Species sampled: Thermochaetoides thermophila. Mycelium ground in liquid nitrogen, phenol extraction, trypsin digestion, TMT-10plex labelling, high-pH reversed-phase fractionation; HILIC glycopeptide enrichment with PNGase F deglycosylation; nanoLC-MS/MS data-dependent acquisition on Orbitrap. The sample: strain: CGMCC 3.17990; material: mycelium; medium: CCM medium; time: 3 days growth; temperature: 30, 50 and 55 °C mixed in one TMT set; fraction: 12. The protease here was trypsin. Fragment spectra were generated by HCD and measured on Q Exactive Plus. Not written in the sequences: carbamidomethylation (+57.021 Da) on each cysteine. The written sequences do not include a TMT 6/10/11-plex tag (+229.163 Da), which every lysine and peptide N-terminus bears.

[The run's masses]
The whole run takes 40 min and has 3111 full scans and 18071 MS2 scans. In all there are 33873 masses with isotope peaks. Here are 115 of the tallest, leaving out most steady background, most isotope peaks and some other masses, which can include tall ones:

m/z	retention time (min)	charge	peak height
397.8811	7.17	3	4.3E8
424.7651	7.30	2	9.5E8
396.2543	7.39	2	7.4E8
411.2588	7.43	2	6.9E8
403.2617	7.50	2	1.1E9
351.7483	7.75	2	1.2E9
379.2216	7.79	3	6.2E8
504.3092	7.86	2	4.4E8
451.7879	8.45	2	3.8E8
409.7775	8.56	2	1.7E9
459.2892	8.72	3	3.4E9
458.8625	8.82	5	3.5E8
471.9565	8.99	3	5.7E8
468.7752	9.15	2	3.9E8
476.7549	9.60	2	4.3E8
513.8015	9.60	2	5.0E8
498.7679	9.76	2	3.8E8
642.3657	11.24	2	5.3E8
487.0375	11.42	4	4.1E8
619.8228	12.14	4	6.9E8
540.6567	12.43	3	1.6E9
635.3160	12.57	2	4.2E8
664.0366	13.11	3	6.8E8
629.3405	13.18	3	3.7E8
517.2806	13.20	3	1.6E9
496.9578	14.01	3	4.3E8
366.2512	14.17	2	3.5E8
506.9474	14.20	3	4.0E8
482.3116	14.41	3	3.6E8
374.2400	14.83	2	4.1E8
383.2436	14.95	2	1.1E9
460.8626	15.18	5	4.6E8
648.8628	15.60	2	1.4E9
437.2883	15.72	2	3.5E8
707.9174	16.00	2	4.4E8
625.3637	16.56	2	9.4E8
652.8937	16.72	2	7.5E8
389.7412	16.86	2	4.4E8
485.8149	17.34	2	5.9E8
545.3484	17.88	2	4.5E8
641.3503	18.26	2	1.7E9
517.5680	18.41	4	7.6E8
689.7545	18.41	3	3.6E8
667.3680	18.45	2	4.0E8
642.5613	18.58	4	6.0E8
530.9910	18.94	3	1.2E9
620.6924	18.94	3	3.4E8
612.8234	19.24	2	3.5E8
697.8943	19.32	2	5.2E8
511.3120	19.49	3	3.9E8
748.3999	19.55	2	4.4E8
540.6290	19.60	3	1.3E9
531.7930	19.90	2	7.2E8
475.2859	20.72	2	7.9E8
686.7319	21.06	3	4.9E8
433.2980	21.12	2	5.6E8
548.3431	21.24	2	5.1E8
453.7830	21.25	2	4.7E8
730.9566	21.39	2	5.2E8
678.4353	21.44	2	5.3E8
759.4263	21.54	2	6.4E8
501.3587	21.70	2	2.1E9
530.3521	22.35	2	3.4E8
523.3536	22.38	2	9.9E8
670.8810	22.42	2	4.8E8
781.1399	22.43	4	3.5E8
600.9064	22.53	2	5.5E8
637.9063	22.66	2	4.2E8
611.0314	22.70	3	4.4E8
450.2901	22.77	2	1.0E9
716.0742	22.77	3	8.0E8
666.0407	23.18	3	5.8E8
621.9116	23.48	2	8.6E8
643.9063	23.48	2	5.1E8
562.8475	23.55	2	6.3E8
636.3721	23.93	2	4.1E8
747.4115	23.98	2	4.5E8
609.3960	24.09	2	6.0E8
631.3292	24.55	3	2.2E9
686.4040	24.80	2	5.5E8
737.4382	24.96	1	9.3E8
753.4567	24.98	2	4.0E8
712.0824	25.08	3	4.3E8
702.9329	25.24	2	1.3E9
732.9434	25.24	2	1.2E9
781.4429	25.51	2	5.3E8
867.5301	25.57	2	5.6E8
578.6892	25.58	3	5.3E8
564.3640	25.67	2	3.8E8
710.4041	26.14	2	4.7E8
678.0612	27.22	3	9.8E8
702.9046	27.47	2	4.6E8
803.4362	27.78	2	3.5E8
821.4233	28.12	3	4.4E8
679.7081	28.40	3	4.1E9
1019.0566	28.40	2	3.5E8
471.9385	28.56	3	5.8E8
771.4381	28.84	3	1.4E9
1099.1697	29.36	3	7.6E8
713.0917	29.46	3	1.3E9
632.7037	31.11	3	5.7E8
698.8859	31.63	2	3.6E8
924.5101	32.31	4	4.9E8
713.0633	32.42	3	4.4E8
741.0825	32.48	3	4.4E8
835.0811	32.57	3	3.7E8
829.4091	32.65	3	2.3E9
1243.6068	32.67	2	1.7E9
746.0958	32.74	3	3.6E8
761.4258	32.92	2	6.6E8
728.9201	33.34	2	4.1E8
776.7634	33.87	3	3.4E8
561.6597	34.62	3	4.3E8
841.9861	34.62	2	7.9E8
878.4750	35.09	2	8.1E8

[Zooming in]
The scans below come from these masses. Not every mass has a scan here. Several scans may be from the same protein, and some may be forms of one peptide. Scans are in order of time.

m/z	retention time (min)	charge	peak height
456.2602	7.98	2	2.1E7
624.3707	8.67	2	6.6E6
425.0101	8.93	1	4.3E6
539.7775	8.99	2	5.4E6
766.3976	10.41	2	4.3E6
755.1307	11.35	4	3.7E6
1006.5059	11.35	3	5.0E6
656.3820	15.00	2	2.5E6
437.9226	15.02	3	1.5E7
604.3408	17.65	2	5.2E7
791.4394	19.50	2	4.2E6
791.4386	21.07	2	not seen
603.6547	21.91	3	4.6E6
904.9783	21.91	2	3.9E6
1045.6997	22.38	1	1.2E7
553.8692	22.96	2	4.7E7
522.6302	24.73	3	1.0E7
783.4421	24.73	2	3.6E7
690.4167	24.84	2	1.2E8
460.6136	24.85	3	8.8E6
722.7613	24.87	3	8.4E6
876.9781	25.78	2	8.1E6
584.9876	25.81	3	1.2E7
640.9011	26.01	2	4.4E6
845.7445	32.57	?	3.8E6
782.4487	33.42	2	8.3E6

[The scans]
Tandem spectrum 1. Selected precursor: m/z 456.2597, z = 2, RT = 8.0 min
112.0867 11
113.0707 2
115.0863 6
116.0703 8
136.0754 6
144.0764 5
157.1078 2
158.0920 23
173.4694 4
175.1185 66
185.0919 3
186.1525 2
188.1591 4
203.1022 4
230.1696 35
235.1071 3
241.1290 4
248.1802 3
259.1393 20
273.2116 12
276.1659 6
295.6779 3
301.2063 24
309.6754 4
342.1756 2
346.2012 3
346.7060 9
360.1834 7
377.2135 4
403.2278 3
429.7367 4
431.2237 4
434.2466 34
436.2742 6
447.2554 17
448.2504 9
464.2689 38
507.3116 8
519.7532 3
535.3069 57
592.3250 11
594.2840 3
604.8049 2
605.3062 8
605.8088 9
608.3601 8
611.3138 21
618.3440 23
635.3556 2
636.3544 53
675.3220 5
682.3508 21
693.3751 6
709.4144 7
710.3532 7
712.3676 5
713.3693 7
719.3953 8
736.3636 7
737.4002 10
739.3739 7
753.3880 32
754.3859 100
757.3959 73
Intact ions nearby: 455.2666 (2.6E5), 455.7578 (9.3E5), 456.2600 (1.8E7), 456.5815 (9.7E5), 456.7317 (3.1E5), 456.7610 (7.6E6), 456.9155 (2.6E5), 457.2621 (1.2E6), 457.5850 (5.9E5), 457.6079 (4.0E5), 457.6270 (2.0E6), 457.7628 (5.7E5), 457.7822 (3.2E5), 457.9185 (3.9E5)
Top candidate: unknown

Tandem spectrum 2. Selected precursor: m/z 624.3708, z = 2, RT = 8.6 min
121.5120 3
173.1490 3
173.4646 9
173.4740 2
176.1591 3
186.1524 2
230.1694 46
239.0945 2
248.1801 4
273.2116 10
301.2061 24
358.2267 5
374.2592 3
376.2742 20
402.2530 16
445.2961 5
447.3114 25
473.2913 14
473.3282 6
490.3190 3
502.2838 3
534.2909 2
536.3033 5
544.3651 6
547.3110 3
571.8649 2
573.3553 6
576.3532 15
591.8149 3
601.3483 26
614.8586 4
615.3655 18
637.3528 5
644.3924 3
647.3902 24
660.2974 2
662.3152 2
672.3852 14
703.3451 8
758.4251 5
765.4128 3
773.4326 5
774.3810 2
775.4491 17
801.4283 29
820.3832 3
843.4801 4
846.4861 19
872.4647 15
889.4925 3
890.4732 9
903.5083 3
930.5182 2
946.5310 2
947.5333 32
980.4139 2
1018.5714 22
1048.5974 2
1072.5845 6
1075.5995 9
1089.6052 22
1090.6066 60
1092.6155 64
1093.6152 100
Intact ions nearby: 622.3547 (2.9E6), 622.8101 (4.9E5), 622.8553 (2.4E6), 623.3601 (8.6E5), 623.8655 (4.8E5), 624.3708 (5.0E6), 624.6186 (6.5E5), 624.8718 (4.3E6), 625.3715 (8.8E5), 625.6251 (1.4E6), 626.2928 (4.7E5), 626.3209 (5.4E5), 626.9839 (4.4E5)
Top candidate: ATAQAEAK 99%
Source protein: NECAP PHear domain-containing protein (CTHT_0030630, G0S443, Chaetomium thermophilum)
Peak annotations:
230.1694	whole tag
273.2116	a1
301.2061	b1
374.2592	a2
376.2742	y1
402.2530	b2
445.2961	a3
447.3114	y2
473.2913	b3
573.3553	a4
576.3532	y3
601.3483	b4
615.3655	prec-H2O++
644.3924	a5
647.3902	y4
672.3852	b5
758.4251	y5-NH3
773.4326	a6
775.4491	y5
801.4283	b6
846.4861	y6
872.4647	b7
947.5333	y7
Likely also present: AGSGCTGCEQTCK, 3+, precursor 625.29. Ions: b2 358.2267, b4 502.2838, y2 536.3033, y3 637.3528, b5 662.3152, y4 765.4128, b7 820.3832, b8 980.4139

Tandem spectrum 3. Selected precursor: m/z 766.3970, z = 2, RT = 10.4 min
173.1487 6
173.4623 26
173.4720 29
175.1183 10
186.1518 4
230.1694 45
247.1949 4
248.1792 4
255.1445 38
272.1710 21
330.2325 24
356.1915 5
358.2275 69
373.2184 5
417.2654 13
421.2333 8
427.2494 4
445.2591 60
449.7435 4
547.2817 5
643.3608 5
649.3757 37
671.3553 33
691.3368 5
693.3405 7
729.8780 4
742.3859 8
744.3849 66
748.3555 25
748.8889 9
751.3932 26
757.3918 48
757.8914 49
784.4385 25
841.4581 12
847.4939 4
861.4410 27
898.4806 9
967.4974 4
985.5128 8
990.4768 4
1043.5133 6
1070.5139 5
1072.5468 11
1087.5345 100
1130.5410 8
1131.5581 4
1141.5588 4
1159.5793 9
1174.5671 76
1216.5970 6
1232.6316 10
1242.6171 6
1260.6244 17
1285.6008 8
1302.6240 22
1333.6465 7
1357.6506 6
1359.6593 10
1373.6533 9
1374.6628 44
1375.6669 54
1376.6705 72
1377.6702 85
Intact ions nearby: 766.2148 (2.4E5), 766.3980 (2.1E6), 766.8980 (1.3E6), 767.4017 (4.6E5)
Top candidate: QSPELGGSSSTPR 99%
Source protein: Oxidation resistance protein 1 (CTHT_0048460, G0SB07, Chaetomium thermophilum)
Peak annotations:
175.1183	y1
230.1694	whole tag
255.1445	y2-NH3
272.1710	y2
330.2325	a1
356.1915	y3-NH3
358.2275	b1
373.2184	y3
417.2654	a2
427.2494	b2-H2O
445.2591	b2
547.2817	y5
643.3608	a4
671.3553	b4
691.3368	y7
748.3555	y8
757.3918	prec-H2O++
757.8914	prec-NH3++
784.4385	b5
841.4581	b6
861.4410	y9
898.4806	b7
967.4974	b8-H2O
985.5128	b8
990.4768	y10
1070.5139	y11-NH3
1072.5468	b9
1087.5345	y11
1141.5588	b10-H2O
1159.5793	b10
1174.5671	y12
1232.6316	a11
1242.6171	b11-H2O
1260.6244	b11

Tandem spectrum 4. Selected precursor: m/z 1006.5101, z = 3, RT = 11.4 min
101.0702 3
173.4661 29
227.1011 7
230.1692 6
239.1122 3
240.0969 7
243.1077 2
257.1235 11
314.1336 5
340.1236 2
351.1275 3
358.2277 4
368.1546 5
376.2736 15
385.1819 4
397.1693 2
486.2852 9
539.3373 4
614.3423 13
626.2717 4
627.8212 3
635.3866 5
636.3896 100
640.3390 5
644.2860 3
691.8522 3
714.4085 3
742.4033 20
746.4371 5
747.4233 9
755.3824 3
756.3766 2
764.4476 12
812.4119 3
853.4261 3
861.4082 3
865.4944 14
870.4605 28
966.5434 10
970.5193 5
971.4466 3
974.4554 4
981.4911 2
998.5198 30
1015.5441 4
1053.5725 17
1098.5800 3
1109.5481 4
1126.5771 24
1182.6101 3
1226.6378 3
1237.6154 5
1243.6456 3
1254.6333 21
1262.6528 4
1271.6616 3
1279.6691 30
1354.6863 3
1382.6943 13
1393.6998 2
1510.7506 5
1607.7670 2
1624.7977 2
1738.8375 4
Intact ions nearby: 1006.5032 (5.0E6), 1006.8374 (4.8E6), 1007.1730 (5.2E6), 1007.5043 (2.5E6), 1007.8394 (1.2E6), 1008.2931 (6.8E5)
Top candidate: QQQQQQQQQQNNPESTTQPYK 99%
Source protein: F-box domain-containing protein (CTHT_0006740, G0RYH8, Chaetomium thermophilum)
Peak annotations:
101.0702	imm Q
227.1011	int(PE)
230.1692	whole tag
243.1077	int(QN)
257.1235	int(QQ)
314.1336	int(PES)
358.2277	b1
376.2736	y1
385.1819	int(QQQ)
486.2852	b2
539.3373	y2
614.3423	b3
636.3896	y3
640.3390	y9++
644.2860	int(PESTTQ)
714.4085	a4
742.4033	b4
746.4371	y4-H2O
747.4233	y4-NH3
764.4476	y4
853.4261	b5-NH3
865.4944	y5
870.4605	b5
966.5434	y6
970.5193	a6
981.4911	b6-NH3
998.5198	b6
1053.5725	y7
1098.5800	a7
1109.5481	b7-NH3
1126.5771	b7
1182.6101	y8
1226.6378	a8
1237.6154	b8-NH3
1254.6333	b8
1262.6528	y9-NH3
1279.6691	y9
1382.6943	b9
1393.6998	y10
1510.7506	b10
1607.7670	b11-NH3
1624.7977	b11
1738.8375	b12

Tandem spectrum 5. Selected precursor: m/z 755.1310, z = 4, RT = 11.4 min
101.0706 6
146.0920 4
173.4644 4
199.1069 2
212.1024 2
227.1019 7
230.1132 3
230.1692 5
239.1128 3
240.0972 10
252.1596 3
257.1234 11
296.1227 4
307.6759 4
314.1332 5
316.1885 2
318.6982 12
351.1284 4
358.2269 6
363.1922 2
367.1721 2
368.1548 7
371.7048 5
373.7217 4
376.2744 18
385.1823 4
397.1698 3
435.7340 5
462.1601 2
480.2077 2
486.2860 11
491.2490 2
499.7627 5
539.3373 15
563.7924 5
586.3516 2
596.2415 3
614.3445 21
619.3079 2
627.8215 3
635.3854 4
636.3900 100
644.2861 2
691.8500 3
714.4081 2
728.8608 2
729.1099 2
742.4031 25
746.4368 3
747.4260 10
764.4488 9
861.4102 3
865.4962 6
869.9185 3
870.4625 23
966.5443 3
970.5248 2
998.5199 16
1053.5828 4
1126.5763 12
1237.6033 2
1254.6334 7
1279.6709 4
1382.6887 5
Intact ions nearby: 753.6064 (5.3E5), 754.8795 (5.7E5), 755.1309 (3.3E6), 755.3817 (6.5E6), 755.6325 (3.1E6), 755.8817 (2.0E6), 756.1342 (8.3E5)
The same neutral mass as scan 4, in a different charge state and at about the same time. The peaks in common include that scan's y1, y2, y3, y4, y5, y6, y7 and y9.
Top candidate: QQQQQQQQQQNNPESTTQPYK 99%
Source protein: F-box domain-containing protein (CTHT_0006740, G0RYH8, Chaetomium thermophilum)
Peak annotations:
101.0706	imm Q
199.1069	int(PE-CO)
212.1024	int(NP)
227.1019	int(PE)
230.1132	int(TQ)
230.1692	whole tag
257.1234	int(QQ)
296.1227	int(PES-H2O)
314.1332	int(PES)
318.6982	y3++
358.2269	b1
376.2744	y1
385.1823	int(QQQ)
486.2860	b2
539.3373	y2
586.3516	a3
614.3445	b3
636.3900	y3
644.2861	int(PESTTQ)
714.4081	a4
742.4031	b4
746.4368	y4-H2O
747.4260	y4-NH3
764.4488	y4
865.4962	y5
870.4625	b5
966.5443	y6
970.5248	a6
998.5199	b6
1053.5828	y7
1126.5763	b7
1237.6033	b8-NH3
1254.6334	b8
1279.6709	y9
1382.6887	b9

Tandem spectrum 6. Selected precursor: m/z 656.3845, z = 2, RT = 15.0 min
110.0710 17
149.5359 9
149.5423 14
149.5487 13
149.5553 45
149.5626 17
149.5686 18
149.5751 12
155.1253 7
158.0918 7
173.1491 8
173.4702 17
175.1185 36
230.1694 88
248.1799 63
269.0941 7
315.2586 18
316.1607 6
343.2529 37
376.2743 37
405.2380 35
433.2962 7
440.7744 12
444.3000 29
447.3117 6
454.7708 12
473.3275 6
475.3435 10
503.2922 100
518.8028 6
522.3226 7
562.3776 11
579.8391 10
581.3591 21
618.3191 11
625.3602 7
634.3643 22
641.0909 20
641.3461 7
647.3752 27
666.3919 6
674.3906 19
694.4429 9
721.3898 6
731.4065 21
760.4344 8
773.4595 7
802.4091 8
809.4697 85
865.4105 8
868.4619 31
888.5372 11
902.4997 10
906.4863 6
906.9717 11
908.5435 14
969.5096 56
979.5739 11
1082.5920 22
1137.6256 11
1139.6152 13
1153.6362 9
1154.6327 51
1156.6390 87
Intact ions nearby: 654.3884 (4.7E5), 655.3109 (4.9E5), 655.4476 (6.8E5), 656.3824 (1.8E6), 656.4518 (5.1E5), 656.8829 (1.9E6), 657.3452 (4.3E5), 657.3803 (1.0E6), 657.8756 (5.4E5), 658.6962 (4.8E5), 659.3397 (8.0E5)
Top candidate: LTHLDVAGTR 99%
Source protein: F-box domain-containing protein (CTHT_0006740, G0RYH8, Chaetomium thermophilum)
Peak annotations:
110.0710	imm H
158.0918	y1-NH3
175.1185	y1
230.1694	whole tag
315.2586	a1
316.1607	y3-NH3
343.2529	b1
405.2380	b5++
444.3000	b2
454.7708	b6++
503.2922	y5
518.8028	b8++
581.3591	b3
618.3191	y6
647.3752	prec-H2O++
694.4429	b4
731.4065	y7
809.4697	b5
868.4619	y8
908.5435	b6
969.5096	y9
979.5739	b7

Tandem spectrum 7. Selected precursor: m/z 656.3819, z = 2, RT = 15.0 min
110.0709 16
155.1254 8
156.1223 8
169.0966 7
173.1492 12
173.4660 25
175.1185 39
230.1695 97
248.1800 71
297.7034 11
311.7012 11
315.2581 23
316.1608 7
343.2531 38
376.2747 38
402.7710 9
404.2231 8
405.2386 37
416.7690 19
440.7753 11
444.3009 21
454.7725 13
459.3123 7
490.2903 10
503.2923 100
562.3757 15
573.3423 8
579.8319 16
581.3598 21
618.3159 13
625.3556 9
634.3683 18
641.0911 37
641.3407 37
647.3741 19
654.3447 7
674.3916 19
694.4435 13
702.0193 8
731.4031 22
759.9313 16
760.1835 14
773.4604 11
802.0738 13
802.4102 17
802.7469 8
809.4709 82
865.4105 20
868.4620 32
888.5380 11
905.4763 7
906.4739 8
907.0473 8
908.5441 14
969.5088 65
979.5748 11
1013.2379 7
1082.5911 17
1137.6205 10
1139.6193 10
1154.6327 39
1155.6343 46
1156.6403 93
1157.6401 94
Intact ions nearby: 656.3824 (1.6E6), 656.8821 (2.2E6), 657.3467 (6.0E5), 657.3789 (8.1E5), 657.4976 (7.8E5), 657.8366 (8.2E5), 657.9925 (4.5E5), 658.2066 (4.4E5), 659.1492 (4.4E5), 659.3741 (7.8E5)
The same precursor as scan 6 and at about the same time. The peaks in common include scan 6's b6++, b7, y1, y5, y6, y7, y8 and y9.
Top candidate: LTHLDVAGTR 99%
Source protein: F-box domain-containing protein (CTHT_0006740, G0RYH8, Chaetomium thermophilum)
Peak annotations:
110.0709	imm H
175.1185	y1
230.1695	whole tag
315.2581	a1
316.1608	y3-NH3
343.2531	b1
404.2231	y4
405.2386	b5++
444.3009	b2
454.7725	b6++
490.2903	b7++
503.2923	y5
581.3598	b3
618.3159	y6
647.3741	prec-H2O++
694.4435	b4
731.4031	y7
809.4709	b5
868.4620	y8
908.5441	b6
969.5088	y9
979.5748	b7

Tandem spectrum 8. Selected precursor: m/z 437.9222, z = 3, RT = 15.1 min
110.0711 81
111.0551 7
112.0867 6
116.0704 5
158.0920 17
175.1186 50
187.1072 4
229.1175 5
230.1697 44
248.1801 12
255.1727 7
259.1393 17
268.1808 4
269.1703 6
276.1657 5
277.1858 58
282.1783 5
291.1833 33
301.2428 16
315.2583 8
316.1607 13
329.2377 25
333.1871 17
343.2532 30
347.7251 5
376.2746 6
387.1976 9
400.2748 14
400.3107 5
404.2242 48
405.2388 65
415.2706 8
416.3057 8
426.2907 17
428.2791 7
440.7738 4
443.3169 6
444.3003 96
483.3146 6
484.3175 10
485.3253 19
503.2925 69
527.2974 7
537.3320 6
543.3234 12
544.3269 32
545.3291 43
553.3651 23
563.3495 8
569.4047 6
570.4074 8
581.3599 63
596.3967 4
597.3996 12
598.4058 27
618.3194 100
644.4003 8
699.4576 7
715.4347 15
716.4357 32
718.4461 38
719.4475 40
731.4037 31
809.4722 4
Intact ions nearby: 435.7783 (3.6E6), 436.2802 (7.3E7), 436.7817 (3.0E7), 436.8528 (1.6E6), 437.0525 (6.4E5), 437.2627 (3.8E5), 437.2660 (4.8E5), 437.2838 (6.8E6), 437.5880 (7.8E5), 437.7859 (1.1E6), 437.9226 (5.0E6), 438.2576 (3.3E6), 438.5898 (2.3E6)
Same neutral mass as scan 7, at another charge and at about the same time. Shared peaks include that scan's b3, b5, b5++, y1, y4, y5, y6 and y7.
Top candidate: LTHLDVAGTR 99%
Source protein: F-box domain-containing protein (CTHT_0006740, G0RYH8, Chaetomium thermophilum)
Peak annotations:
110.0711	imm H
112.0867	imm R-NH3
158.0920	y1-NH3
175.1186	y1
229.1175	int(LD)
230.1697	whole tag
259.1393	y2-NH3
276.1657	y2
282.1783	b3-H2O++
291.1833	b3++
315.2583	a1
316.1607	y3-NH3
333.1871	y3
343.2532	b1
347.7251	b4++
387.1976	y4-NH3
404.2242	y4
405.2388	b5++
416.3057	a2
426.2907	b2-H2O
444.3003	b2
503.2925	y5
553.3651	a3
563.3495	b3-H2O
581.3599	b3
618.3194	y6
731.4037	y7
809.4722	b5

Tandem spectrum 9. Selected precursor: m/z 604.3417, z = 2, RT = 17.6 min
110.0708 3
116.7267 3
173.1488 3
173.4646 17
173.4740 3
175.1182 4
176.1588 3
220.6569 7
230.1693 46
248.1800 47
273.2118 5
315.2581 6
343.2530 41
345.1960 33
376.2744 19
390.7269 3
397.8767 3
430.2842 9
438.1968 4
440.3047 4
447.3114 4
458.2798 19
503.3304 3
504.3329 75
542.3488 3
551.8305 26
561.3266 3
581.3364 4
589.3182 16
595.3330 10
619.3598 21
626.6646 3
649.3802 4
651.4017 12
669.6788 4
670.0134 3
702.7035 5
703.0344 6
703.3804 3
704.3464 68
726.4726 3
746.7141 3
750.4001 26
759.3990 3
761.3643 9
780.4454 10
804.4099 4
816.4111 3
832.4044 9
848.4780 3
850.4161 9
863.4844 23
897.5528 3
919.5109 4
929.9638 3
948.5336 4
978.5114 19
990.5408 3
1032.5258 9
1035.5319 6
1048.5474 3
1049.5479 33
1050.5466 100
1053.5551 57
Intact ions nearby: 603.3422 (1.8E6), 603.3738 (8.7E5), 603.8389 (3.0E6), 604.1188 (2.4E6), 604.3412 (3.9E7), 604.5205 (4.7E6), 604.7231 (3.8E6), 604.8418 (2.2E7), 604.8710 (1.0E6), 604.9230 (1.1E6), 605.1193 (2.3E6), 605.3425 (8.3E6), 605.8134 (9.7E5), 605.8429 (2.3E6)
Top candidate: DLMDGAK 99%
Source protein: Peptide hydrolase (CTHT_0000910, G0RYX4, Chaetomium thermophilum)
Peak annotations:
230.1693	whole tag
345.1960	b1
376.2744	y1
430.2842	a2
447.3114	y2
458.2798	b2
504.3329	y3
561.3266	a3
589.3182	b3
595.3330	prec-H2O++
619.3598	y4
704.3464	b4
750.4001	y5
761.3643	b5
804.4099	a6
832.4044	b6
863.4844	y6

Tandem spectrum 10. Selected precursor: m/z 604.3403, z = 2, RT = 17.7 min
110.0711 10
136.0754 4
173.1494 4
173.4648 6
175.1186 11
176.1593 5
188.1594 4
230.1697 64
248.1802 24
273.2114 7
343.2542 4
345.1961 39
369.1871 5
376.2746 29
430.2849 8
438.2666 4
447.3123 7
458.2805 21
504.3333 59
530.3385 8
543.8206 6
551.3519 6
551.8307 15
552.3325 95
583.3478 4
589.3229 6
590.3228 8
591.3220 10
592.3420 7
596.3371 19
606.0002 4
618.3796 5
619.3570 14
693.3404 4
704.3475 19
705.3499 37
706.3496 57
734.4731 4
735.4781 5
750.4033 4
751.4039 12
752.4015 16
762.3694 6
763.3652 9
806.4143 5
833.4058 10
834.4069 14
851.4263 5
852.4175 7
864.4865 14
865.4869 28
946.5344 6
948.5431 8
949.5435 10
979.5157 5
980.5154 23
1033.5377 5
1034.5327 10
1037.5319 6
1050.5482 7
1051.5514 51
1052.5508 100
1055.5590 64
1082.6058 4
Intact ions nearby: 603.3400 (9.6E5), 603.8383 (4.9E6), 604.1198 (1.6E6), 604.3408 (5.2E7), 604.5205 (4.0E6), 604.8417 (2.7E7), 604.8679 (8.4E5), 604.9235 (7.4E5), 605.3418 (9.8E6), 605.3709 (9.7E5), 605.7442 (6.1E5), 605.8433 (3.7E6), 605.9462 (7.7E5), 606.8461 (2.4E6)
The same precursor as scan 9 and at about the same time. Recurring here: scan 9's b2, b3, b4, y1, y2, y3, y4 and y5.
Top candidate: DLMDGAK 99%
Source protein: Peptide hydrolase (CTHT_0000910, G0RYX4, Chaetomium thermophilum)
Peak annotations:
230.1697	whole tag
345.1961	b1
376.2746	y1
430.2849	a2
447.3123	y2
458.2805	b2
504.3333	y3
589.3229	b3
619.3570	y4
704.3475	b4
750.4033	y5

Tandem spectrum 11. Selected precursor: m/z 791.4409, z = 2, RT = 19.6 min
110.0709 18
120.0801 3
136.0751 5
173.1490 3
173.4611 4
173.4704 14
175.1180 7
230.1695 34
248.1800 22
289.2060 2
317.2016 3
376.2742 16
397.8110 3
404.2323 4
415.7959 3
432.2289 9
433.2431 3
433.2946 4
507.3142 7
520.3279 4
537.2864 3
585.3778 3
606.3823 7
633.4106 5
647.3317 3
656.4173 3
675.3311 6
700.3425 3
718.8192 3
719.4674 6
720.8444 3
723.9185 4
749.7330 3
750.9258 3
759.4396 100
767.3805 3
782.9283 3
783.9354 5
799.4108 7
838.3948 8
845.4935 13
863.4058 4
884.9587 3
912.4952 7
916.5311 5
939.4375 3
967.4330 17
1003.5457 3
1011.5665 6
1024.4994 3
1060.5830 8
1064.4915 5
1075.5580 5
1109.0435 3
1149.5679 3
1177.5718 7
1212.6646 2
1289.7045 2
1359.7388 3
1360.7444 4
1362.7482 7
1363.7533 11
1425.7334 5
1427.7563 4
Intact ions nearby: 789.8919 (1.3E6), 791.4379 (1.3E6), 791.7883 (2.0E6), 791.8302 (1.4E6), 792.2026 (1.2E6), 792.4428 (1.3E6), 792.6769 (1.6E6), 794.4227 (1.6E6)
Top candidate: SDM[Oxidation]ANVIVMK 90%
Source protein: 3-hydroxyisobutyryl-CoA hydrolase (CTHT_0061360, G0SFA5, Chaetomium thermophilum)
Peak annotations:
230.1695	whole tag
289.2060	a1
317.2016	b1
376.2742	y1
404.2323	a2
432.2289	b2
507.3142	y2
606.3823	y3
700.3425	b5-CH4SO
719.4674	y4
759.4396	prec-CH4SO++
782.9283	prec-NH3++
799.4108	b6-CH4SO
863.4058	b6
912.4952	b7-CH4SO
1011.5665	b8-CH4SO
1075.5580	b8

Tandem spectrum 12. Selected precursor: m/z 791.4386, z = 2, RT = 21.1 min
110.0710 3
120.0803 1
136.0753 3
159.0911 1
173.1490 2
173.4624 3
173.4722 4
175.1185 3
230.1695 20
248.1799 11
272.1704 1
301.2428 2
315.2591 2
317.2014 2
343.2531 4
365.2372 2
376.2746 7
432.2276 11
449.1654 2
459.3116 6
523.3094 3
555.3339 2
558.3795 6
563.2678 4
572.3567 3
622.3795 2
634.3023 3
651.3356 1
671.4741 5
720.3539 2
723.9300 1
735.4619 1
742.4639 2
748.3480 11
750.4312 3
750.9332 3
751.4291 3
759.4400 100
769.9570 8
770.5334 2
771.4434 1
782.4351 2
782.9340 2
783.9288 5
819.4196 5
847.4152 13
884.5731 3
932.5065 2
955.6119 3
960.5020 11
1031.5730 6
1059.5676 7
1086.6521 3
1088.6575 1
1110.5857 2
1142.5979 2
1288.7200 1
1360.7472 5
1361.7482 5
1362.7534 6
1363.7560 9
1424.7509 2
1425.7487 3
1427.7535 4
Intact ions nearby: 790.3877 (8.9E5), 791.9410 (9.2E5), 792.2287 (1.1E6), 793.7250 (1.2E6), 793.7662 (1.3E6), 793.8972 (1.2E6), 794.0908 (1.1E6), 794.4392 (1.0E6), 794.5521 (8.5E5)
The same precursor as scan 11. A modification may sit on another residue here, which would move the fragments between the two sites. The peaks in common include that scan's b1, b2 and y1.
Top candidate: SDMANVIVM[Oxidation]K 99%
Source protein: 3-hydroxyisobutyryl-CoA hydrolase (CTHT_0061360, G0SFA5, Chaetomium thermophilum)
Peak annotations:
230.1695	whole tag
317.2014	b1
376.2746	y1
432.2276	b2
459.3116	y2-CH4SO
523.3094	y2
558.3795	y3-CH4SO
563.2678	b3
622.3795	y3
634.3023	b4
720.3539	a5
735.4619	y4
748.3480	b5
759.4400	prec-CH4SO++
770.5334	y5-CH4SO
782.4351	prec-H2O++
782.9340	prec-H2O++ 13C
819.4196	a6
847.4152	b6
884.5731	y6-CH4SO
932.5065	a7
955.6119	y7-CH4SO
960.5020	b7
1031.5730	a8
1059.5676	b8
1086.6521	y8-CH4SO
1142.5979	b9-CH4SO

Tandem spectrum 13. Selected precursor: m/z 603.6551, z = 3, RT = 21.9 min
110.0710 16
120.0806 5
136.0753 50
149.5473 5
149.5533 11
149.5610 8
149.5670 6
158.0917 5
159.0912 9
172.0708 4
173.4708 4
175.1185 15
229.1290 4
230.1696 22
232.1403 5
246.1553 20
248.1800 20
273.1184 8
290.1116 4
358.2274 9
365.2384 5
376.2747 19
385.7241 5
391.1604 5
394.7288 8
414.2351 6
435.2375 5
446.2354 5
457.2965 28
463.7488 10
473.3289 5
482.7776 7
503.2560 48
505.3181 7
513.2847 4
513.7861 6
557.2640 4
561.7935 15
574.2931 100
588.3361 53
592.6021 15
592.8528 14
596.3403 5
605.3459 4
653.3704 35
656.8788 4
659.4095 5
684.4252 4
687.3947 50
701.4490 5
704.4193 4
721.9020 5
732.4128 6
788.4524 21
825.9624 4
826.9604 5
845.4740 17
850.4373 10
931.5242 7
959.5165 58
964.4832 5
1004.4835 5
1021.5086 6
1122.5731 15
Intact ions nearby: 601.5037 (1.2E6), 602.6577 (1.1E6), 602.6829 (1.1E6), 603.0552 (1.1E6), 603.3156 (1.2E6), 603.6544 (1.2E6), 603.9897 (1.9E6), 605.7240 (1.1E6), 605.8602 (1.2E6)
Top candidate: QVMVTGNYLAGAEAR 99%
Source protein: Mitochondrial inner membrane protein oxa1-like protein (CTHT_0069130, G0SH89, Chaetomium thermophilum)
Peak annotations:
136.0753	imm Y
158.0917	y1-NH3
172.0708	int(GN)
175.1185	y1
229.1290	y2-NH3
230.1696	whole tag
246.1553	y2
273.1184	int(TGN)
358.2274	b1
446.2354	y4
457.2965	b2
503.2560	y5
557.2640	y6-NH3
574.2931	y6
588.3361	b3
788.4524	b5
845.4740	b6
850.4373	y8
931.5242	a7
959.5165	b7
964.4832	y9
1004.4835	y10-NH3
1021.5086	y10
1122.5731	b8

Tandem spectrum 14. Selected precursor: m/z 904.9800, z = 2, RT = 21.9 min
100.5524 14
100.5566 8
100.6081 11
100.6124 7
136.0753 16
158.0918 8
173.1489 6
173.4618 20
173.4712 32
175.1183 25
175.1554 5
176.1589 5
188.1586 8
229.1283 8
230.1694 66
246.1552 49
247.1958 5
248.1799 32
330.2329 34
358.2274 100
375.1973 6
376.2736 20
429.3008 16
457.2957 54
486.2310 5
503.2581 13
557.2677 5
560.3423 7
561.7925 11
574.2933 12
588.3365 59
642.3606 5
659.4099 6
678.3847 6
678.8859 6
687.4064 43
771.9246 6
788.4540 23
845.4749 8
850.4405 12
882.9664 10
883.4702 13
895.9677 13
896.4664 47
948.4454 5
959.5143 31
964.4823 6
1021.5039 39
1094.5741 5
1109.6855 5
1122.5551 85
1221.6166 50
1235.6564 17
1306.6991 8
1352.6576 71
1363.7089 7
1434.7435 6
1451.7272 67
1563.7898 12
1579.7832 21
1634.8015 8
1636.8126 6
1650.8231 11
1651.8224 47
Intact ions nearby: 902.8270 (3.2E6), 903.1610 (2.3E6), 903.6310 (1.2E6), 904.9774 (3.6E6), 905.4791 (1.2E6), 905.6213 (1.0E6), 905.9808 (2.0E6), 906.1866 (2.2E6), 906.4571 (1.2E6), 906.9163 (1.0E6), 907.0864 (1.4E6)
Same neutral mass as scan 13, in a different charge state and at about the same time. Shared peaks include that scan's b7, y1, y2, y5, y6, y8, y9 and y10.
Top candidate: QVMVTGNYLAGAEAR 99%
Source protein: Mitochondrial inner membrane protein oxa1-like protein (CTHT_0069130, G0SH89, Chaetomium thermophilum)
Peak annotations:
136.0753	imm Y
158.0918	y1-NH3
175.1183	y1
229.1283	y2-NH3
230.1694	whole tag
246.1552	y2
330.2329	a1
358.2274	b1
375.1973	y3
429.3008	a2
457.2957	b2
486.2310	y5-NH3
503.2581	y5
557.2677	y6-NH3
560.3423	a3
574.2933	y6
588.3365	b3
659.4099	a4
687.4064	b4
788.4540	b5
845.4749	b6
850.4405	y8
895.9677	prec-H2O++
896.4664	prec-NH3++
959.5143	b7
964.4823	y9
1021.5039	y10
1122.5551	y11
1221.6166	y12
1235.6564	b9
1306.6991	b10
1352.6576	y13
1363.7089	b11
1451.7272	y14
1563.7898	b13

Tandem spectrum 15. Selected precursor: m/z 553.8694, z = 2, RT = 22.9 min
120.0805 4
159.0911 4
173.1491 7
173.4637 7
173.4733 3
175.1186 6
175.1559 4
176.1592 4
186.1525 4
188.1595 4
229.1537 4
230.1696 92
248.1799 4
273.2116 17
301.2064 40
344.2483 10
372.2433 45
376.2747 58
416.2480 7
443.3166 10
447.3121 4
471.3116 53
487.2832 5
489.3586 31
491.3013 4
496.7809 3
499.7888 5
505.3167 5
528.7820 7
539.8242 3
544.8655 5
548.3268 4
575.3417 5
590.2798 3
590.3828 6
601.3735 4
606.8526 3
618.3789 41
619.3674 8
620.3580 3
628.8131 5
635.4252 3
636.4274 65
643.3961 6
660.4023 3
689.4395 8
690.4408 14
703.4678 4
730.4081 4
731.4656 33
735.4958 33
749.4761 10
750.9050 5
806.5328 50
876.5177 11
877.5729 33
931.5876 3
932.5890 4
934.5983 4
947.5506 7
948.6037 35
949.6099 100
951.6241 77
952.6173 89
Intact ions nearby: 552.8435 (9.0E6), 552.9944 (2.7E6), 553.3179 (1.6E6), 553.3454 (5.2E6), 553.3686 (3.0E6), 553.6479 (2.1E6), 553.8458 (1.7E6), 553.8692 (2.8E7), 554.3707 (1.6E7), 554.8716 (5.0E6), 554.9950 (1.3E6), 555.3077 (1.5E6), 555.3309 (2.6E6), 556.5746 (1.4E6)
Top candidate: no confident match

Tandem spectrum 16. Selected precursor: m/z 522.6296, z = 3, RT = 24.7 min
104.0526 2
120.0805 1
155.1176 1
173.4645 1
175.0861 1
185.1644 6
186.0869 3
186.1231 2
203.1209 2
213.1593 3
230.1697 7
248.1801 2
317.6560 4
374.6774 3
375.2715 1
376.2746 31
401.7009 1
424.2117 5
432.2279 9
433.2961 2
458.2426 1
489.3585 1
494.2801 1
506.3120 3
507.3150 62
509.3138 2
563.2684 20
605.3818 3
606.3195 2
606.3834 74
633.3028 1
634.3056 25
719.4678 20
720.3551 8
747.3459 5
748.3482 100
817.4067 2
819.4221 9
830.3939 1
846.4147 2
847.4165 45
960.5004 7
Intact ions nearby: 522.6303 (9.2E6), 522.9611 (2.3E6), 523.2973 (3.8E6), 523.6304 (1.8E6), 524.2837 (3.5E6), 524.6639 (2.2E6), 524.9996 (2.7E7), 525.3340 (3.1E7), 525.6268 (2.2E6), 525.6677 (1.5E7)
Against scan 12, this peptide measures about 16.00 Da lighter. Shared peaks include scan 12's b2, b3, b4, b5, b6, b7 and y1. Shifted by that mass: scan 12's y2 to 507.3150, y3 to 606.3834, y4 to 719.4678.
Top candidate: SDMANVIVMK 99%
Source protein: 3-hydroxyisobutyryl-CoA hydrolase (CTHT_0061360, G0SFA5, Chaetomium thermophilum)
Peak annotations:
104.0526	imm M
185.1644	int(VI-CO)
186.0869	int(AN)
213.1593	int(VI)
230.1697	whole tag
376.2746	y1
432.2279	b2
507.3150	y2
563.2684	b3
606.3834	y3
634.3056	b4
719.4678	y4
720.3551	a5
748.3482	b5
819.4221	a6
830.3939	b6-NH3
847.4165	b6
960.5004	b7

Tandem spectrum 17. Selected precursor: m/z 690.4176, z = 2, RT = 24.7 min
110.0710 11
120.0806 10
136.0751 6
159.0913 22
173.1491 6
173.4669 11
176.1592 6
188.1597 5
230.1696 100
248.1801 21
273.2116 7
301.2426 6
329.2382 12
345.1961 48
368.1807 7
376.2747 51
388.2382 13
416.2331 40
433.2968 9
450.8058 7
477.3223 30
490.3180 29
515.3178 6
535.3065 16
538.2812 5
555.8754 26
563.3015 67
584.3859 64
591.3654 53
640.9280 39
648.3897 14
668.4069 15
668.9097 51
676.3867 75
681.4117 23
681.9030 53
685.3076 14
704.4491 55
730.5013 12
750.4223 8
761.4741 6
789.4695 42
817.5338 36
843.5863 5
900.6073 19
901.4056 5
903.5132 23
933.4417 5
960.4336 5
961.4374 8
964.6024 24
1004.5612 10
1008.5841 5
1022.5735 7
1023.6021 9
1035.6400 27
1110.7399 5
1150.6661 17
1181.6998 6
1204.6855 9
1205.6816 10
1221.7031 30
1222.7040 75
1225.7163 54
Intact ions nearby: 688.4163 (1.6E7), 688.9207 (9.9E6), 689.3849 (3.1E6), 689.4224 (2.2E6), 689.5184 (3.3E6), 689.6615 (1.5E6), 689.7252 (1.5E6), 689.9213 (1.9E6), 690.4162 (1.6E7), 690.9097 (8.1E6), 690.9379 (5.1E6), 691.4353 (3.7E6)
Top candidate: DAFLLNTK 99%
Source protein: Peptide hydrolase (CTHT_0000910, G0RYX4, Chaetomium thermophilum)
Peak annotations:
120.0806	imm F
230.1696	whole tag
345.1961	b1
376.2747	y1
388.2382	a2
416.2331	b2
477.3223	y2
535.3065	a3
563.3015	b3
591.3654	y3
648.3897	a4
676.3867	b4
681.4117	prec-H2O++
681.9030	prec-NH3++
704.4491	y4
761.4741	a5
789.4695	b5
817.5338	y5
903.5132	b6
964.6024	y6
1004.5612	b7
1035.6400	y7

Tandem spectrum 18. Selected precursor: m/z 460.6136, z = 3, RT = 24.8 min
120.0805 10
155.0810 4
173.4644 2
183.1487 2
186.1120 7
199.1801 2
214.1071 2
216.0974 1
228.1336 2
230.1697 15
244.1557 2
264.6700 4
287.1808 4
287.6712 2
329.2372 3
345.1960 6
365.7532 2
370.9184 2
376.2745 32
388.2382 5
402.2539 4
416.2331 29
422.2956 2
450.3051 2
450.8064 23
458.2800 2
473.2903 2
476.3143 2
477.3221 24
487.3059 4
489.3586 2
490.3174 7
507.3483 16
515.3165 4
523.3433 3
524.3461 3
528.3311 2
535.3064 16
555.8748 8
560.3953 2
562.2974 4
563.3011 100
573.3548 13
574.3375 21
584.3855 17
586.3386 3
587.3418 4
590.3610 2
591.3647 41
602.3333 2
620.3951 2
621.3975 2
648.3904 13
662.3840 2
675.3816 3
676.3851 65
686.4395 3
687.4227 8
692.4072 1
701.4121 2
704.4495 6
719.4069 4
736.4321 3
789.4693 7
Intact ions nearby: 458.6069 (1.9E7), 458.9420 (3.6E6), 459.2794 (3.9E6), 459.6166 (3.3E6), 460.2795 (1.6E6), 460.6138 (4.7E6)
The same neutral mass as scan 17, at another charge and at about the same time. Recurring here: that scan's b2, b3, b4, b5, y1, y2, y3 and y4.
Top candidate: DAFLLNTK 99%
Source protein: Peptide hydrolase (CTHT_0000910, G0RYX4, Chaetomium thermophilum)
Peak annotations:
120.0805	imm F
216.0974	int(NT)
228.1336	int(LN)
230.1697	whole tag
287.1808	y3-H2O++
287.6712	y3-NH3++
345.1960	b1
376.2745	y1
388.2382	a2
416.2331	b2
477.3221	y2
535.3064	a3
563.3011	b3
573.3548	y3-H2O
574.3375	y3-NH3
591.3647	y3
648.3904	a4
676.3851	b4
686.4395	y4-H2O
687.4227	y4-NH3
704.4495	y4
789.4693	b5

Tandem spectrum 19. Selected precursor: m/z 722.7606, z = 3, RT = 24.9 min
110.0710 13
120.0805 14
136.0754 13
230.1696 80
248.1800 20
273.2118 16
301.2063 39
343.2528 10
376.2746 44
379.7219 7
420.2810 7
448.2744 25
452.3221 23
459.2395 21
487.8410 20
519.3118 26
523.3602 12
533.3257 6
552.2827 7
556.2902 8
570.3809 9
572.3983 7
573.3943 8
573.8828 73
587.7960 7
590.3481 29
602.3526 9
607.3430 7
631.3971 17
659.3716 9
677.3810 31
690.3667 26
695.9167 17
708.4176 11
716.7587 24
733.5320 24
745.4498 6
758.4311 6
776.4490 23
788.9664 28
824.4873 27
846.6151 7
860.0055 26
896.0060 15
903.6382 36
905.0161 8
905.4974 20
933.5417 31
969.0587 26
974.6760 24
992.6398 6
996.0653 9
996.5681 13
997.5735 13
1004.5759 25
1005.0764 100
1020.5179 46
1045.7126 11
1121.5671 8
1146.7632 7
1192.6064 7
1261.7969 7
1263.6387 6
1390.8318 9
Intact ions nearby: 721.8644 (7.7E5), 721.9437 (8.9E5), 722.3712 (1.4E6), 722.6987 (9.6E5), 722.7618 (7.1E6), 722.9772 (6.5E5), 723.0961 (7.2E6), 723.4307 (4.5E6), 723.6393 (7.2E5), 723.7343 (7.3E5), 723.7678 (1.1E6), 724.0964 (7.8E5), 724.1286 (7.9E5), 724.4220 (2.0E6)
Top candidate: AFAASVEDTAAGLKK 99%
Source protein: Sorting nexin-4 (CTHT_0073420, G0SHU6, Chaetomium thermophilum)
Peak annotations:
120.0805	imm F
230.1696	whole tag
273.2118	a1
301.2063	b1
376.2746	y1
420.2810	a2
448.2744	b2
452.3221	y4++
487.8410	y5++
519.3118	b3
523.3602	y6++
573.8828	y7++
590.3481	b4
631.3971	y8++
659.3716	b5-H2O
677.3810	b5
695.9167	y9++
716.7587	prec-H2O+++
733.5320	y2
745.4498	y10++
776.4490	b6
788.9664	y11++
824.4873	y12++
846.6151	y3
860.0055	y13++
896.0060	b14++
903.6382	y4
905.4974	b7
933.5417	y14++
974.6760	y5
1020.5179	b8
1045.7126	y6
1121.5671	b9
1146.7632	y7
1192.6064	b10
1261.7969	y8
1263.6387	b11
1390.8318	y9

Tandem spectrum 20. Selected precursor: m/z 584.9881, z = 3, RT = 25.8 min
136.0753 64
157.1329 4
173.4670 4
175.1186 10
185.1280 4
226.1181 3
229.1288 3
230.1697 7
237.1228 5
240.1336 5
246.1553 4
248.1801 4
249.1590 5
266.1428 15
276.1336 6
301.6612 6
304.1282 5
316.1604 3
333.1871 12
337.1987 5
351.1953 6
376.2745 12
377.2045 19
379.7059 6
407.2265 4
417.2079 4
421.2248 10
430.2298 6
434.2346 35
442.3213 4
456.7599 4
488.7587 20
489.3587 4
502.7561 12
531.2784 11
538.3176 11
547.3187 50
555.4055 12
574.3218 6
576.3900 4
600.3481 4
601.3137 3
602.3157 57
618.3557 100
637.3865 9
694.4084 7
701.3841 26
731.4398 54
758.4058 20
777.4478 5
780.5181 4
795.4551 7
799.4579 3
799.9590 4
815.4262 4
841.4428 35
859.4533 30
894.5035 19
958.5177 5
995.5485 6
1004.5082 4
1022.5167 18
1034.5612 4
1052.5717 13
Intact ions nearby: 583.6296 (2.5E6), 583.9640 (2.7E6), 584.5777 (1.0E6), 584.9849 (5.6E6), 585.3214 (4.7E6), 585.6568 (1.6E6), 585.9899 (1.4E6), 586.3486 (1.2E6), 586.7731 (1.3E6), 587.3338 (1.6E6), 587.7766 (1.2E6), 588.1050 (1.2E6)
Top candidate: M[Oxidation]PGAVGTYLALTSAR 99%
Source protein: 3-hydroxyisobutyryl-CoA hydrolase (CTHT_0061360, G0SFA5, Chaetomium thermophilum)
Peak annotations:
136.0753	imm Y
157.1329	int(LA-CO)
175.1186	y1
185.1280	int(LA)
226.1181	int(PGA)
229.1288	y2-NH3
230.1697	whole tag
246.1553	y2
316.1604	y3-NH3
333.1871	y3
377.2045	b1
417.2079	y4-NH3
434.2346	y4
531.2784	b3
538.3176	b4-CH4SO
547.3187	y5
574.3218	a4
600.3481	y6-H2O
602.3157	b4
618.3557	y6
637.3865	b5-CH4SO
694.4084	b6-CH4SO
701.3841	b5
731.4398	y7
758.4058	b6
795.4551	b7-CH4SO
841.4428	b7-H2O
859.4533	b7
894.5035	y8
958.5177	b8-CH4SO
995.5485	y9
1004.5082	b8-H2O
1022.5167	b8
1034.5612	y10-H2O
1052.5717	y10

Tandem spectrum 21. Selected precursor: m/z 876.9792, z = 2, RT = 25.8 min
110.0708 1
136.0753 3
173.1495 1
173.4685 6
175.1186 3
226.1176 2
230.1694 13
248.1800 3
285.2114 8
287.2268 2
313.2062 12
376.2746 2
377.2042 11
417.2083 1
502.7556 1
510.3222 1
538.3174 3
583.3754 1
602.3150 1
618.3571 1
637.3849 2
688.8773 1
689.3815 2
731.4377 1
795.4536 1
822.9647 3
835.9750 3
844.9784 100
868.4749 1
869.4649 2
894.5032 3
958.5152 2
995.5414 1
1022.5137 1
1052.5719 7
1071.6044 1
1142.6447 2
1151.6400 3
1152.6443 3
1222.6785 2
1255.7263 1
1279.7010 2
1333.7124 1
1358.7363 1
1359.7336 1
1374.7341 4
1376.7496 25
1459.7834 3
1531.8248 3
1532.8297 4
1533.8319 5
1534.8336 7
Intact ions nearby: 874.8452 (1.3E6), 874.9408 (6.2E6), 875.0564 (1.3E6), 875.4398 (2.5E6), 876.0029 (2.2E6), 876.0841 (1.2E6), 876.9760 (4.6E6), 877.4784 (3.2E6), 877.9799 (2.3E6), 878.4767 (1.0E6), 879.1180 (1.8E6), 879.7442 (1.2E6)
Same neutral mass as scan 20, at another charge and at about the same time. The peaks in common include scan 20's b4, b8, y1, y6, y7, y8, y9 and y10.
Top candidate: M[Oxidation]PGAVGTYLALTSAR 99%
Source protein: 3-hydroxyisobutyryl-CoA hydrolase (CTHT_0061360, G0SFA5, Chaetomium thermophilum)
Peak annotations:
136.0753	imm Y
175.1186	y1
226.1176	int(PGA)
230.1694	whole tag
377.2042	b1
417.2083	y4-NH3
538.3174	b4-CH4SO
602.3150	b4
618.3571	y6
637.3849	b5-CH4SO
688.8773	y14++
689.3815	y14++ 13C
731.4377	y7
795.4536	b7-CH4SO
844.9784	prec-CH4SO++
894.5032	y8
958.5152	b8-CH4SO
995.5414	y9
1022.5137	b8
1052.5719	y10
1071.6044	b9-CH4SO
1142.6447	b10-CH4SO
1151.6400	y11
1152.6443	y11 13C
1222.6785	y12
1255.7263	b11-CH4SO
1279.7010	y13
1358.7363	y14-H2O
1359.7336	y14-NH3
1376.7496	y14

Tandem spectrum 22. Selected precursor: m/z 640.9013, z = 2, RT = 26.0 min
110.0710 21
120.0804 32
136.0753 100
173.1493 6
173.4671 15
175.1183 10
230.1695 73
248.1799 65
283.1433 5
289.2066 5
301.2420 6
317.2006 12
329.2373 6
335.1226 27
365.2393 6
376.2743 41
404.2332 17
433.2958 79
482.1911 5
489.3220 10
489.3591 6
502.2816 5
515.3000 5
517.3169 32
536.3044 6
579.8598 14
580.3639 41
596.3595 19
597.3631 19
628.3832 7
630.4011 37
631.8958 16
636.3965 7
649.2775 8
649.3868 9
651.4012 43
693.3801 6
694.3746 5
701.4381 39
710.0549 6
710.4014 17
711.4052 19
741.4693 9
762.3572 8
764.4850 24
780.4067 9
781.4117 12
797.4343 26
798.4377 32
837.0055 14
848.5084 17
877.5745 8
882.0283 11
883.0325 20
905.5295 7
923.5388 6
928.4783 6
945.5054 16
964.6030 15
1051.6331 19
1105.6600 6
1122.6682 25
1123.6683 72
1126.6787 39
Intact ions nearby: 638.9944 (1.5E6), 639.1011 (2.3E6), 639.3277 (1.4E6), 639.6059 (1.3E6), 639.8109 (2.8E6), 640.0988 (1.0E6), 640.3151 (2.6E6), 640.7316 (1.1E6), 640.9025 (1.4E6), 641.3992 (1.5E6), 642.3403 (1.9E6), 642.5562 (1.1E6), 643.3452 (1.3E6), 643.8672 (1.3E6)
Top candidate: SSLLAFGK 99%
Source protein: Lethal giant larvae (Lgl)-like C-terminal domain-containing protein (CTHT_0016850, G0S2D5, Chaetomium thermophilum)
Peak annotations:
120.0804	imm F
230.1695	whole tag
289.2066	a1
317.2006	b1
376.2743	y1
404.2332	b2
433.2958	y2
489.3220	a3
517.3169	b3
580.3639	y3
630.4011	b4
631.8958	prec-H2O++
651.4012	y4
701.4381	b5
764.4850	y5
848.5084	b6
877.5745	y6
905.5295	b7
964.6030	y7

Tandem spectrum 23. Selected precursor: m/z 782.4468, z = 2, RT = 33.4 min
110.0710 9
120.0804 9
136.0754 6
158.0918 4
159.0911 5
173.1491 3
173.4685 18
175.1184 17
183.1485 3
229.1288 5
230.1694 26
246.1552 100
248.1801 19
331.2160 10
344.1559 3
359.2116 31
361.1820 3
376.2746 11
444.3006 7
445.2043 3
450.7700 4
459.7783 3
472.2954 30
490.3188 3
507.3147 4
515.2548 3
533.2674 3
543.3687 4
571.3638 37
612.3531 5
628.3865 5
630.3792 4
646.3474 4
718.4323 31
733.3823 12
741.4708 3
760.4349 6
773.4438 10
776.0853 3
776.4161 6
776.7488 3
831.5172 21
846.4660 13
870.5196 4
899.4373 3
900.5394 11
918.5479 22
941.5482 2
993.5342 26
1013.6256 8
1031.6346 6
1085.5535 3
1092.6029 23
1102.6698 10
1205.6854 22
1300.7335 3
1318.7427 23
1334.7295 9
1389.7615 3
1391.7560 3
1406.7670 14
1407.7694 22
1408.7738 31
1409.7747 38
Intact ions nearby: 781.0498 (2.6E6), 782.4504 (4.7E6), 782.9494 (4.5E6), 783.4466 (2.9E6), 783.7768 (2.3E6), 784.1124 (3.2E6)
Top candidate: ELVFLSLATDAR 99%
Source protein: F-box domain-containing protein (CTHT_0006740, G0RYH8, Chaetomium thermophilum)
Peak annotations:
120.0804	imm F
158.0918	y1-NH3
175.1184	y1
229.1288	y2-NH3
230.1694	whole tag
246.1552	y2
331.2160	a1
344.1559	y3-NH3
359.2116	b1
361.1820	y3
444.3006	a2
445.2043	y4-NH3
472.2954	b2
515.2548	y5-H2O
533.2674	y5
543.3687	a3
571.3638	b3
646.3474	y6
718.4323	b4
733.3823	y7
773.4438	prec-H2O++
831.5172	b5
846.4660	y8
900.5394	b6-H2O
918.5479	b6
993.5342	y9
1013.6256	b7-H2O
1031.6346	b7
1092.6029	y10
1102.6698	b8
1205.6854	y11
1300.7335	b10-H2O
1318.7427	b10

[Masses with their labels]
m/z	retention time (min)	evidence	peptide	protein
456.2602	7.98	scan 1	unknown	-
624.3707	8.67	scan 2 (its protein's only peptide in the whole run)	ATAQAEAK	NECAP PHear domain-containing protein (G0S443) (rests on one peptide)
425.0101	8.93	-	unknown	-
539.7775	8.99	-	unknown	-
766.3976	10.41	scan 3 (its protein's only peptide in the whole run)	QSPELGGSSSTPR	Oxidation resistance protein 1 (G0SB07) (rests on one peptide)
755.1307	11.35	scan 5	QQQQQQQQQQNNPESTTQPYK	F-box domain-containing protein (G0RYH8)
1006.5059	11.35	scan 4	QQQQQQQQQQNNPESTTQPYK	F-box domain-containing protein (G0RYH8)
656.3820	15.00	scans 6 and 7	LTHLDVAGTR	F-box domain-containing protein (G0RYH8)
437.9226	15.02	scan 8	LTHLDVAGTR	F-box domain-containing protein (G0RYH8)
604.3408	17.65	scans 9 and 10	DLMDGAK	Peptide hydrolase (G0RYX4)
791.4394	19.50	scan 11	SDM[Oxidation]ANVIVMK	3-hydroxyisobutyryl-CoA hydrolase (G0SFA5)
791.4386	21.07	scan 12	SDMANVIVM[Oxidation]K	3-hydroxyisobutyryl-CoA hydrolase (G0SFA5)
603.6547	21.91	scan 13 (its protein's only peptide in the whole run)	QVMVTGNYLAGAEAR	Mitochondrial inner membrane protein oxa1-like protein (G0SH89) (rests on one peptide)
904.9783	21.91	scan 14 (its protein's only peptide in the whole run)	QVMVTGNYLAGAEAR	Mitochondrial inner membrane protein oxa1-like protein (G0SH89) (rests on one peptide)
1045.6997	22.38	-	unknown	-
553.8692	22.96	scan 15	unknown	-
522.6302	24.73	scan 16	SDMANVIVMK	3-hydroxyisobutyryl-CoA hydrolase (G0SFA5)
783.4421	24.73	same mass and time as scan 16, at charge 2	SDMANVIVMK	3-hydroxyisobutyryl-CoA hydrolase (G0SFA5)
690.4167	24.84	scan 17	DAFLLNTK	Peptide hydrolase (G0RYX4)
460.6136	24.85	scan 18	DAFLLNTK	Peptide hydrolase (G0RYX4)
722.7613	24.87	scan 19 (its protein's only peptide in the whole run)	AFAASVEDTAAGLKK	Sorting nexin-4 (G0SHU6) (rests on one peptide)
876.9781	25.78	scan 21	M[Oxidation]PGAVGTYLALTSAR	3-hydroxyisobutyryl-CoA hydrolase (G0SFA5)
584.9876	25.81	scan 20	M[Oxidation]PGAVGTYLALTSAR	3-hydroxyisobutyryl-CoA hydrolase (G0SFA5)
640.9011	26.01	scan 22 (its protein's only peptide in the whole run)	SSLLAFGK	Lethal giant larvae (Lgl)-like C-terminal domain-containing protein (G0S2D5) (rests on one peptide)
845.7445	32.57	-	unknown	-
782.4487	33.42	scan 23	ELVFLSLATDAR	F-box domain-containing protein (G0RYH8)

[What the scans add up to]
- Scans 4, 5, 6, 7, 8 and 23: 3 peptides of F-box domain-containing protein (CTHT_0006740, G0RYH8, Chaetomium thermophilum). These scans cover residues 108-128, 417-426 and 469-480 of its 687 residues.
- Scans 9, 10, 17 and 18: 2 peptides of Peptide hydrolase (CTHT_0000910, G0RYX4, Chaetomium thermophilum). These scans cover residues 45-51 and 444-451 of its 509 residues.
- Scans 11, 12, 16, 20 and 21: 2 peptides of 3-hydroxyisobutyryl-CoA hydrolase (CTHT_0061360, G0SFA5, Chaetomium thermophilum). These scans cover residues 117-126 and 229-243 of its 515 residues.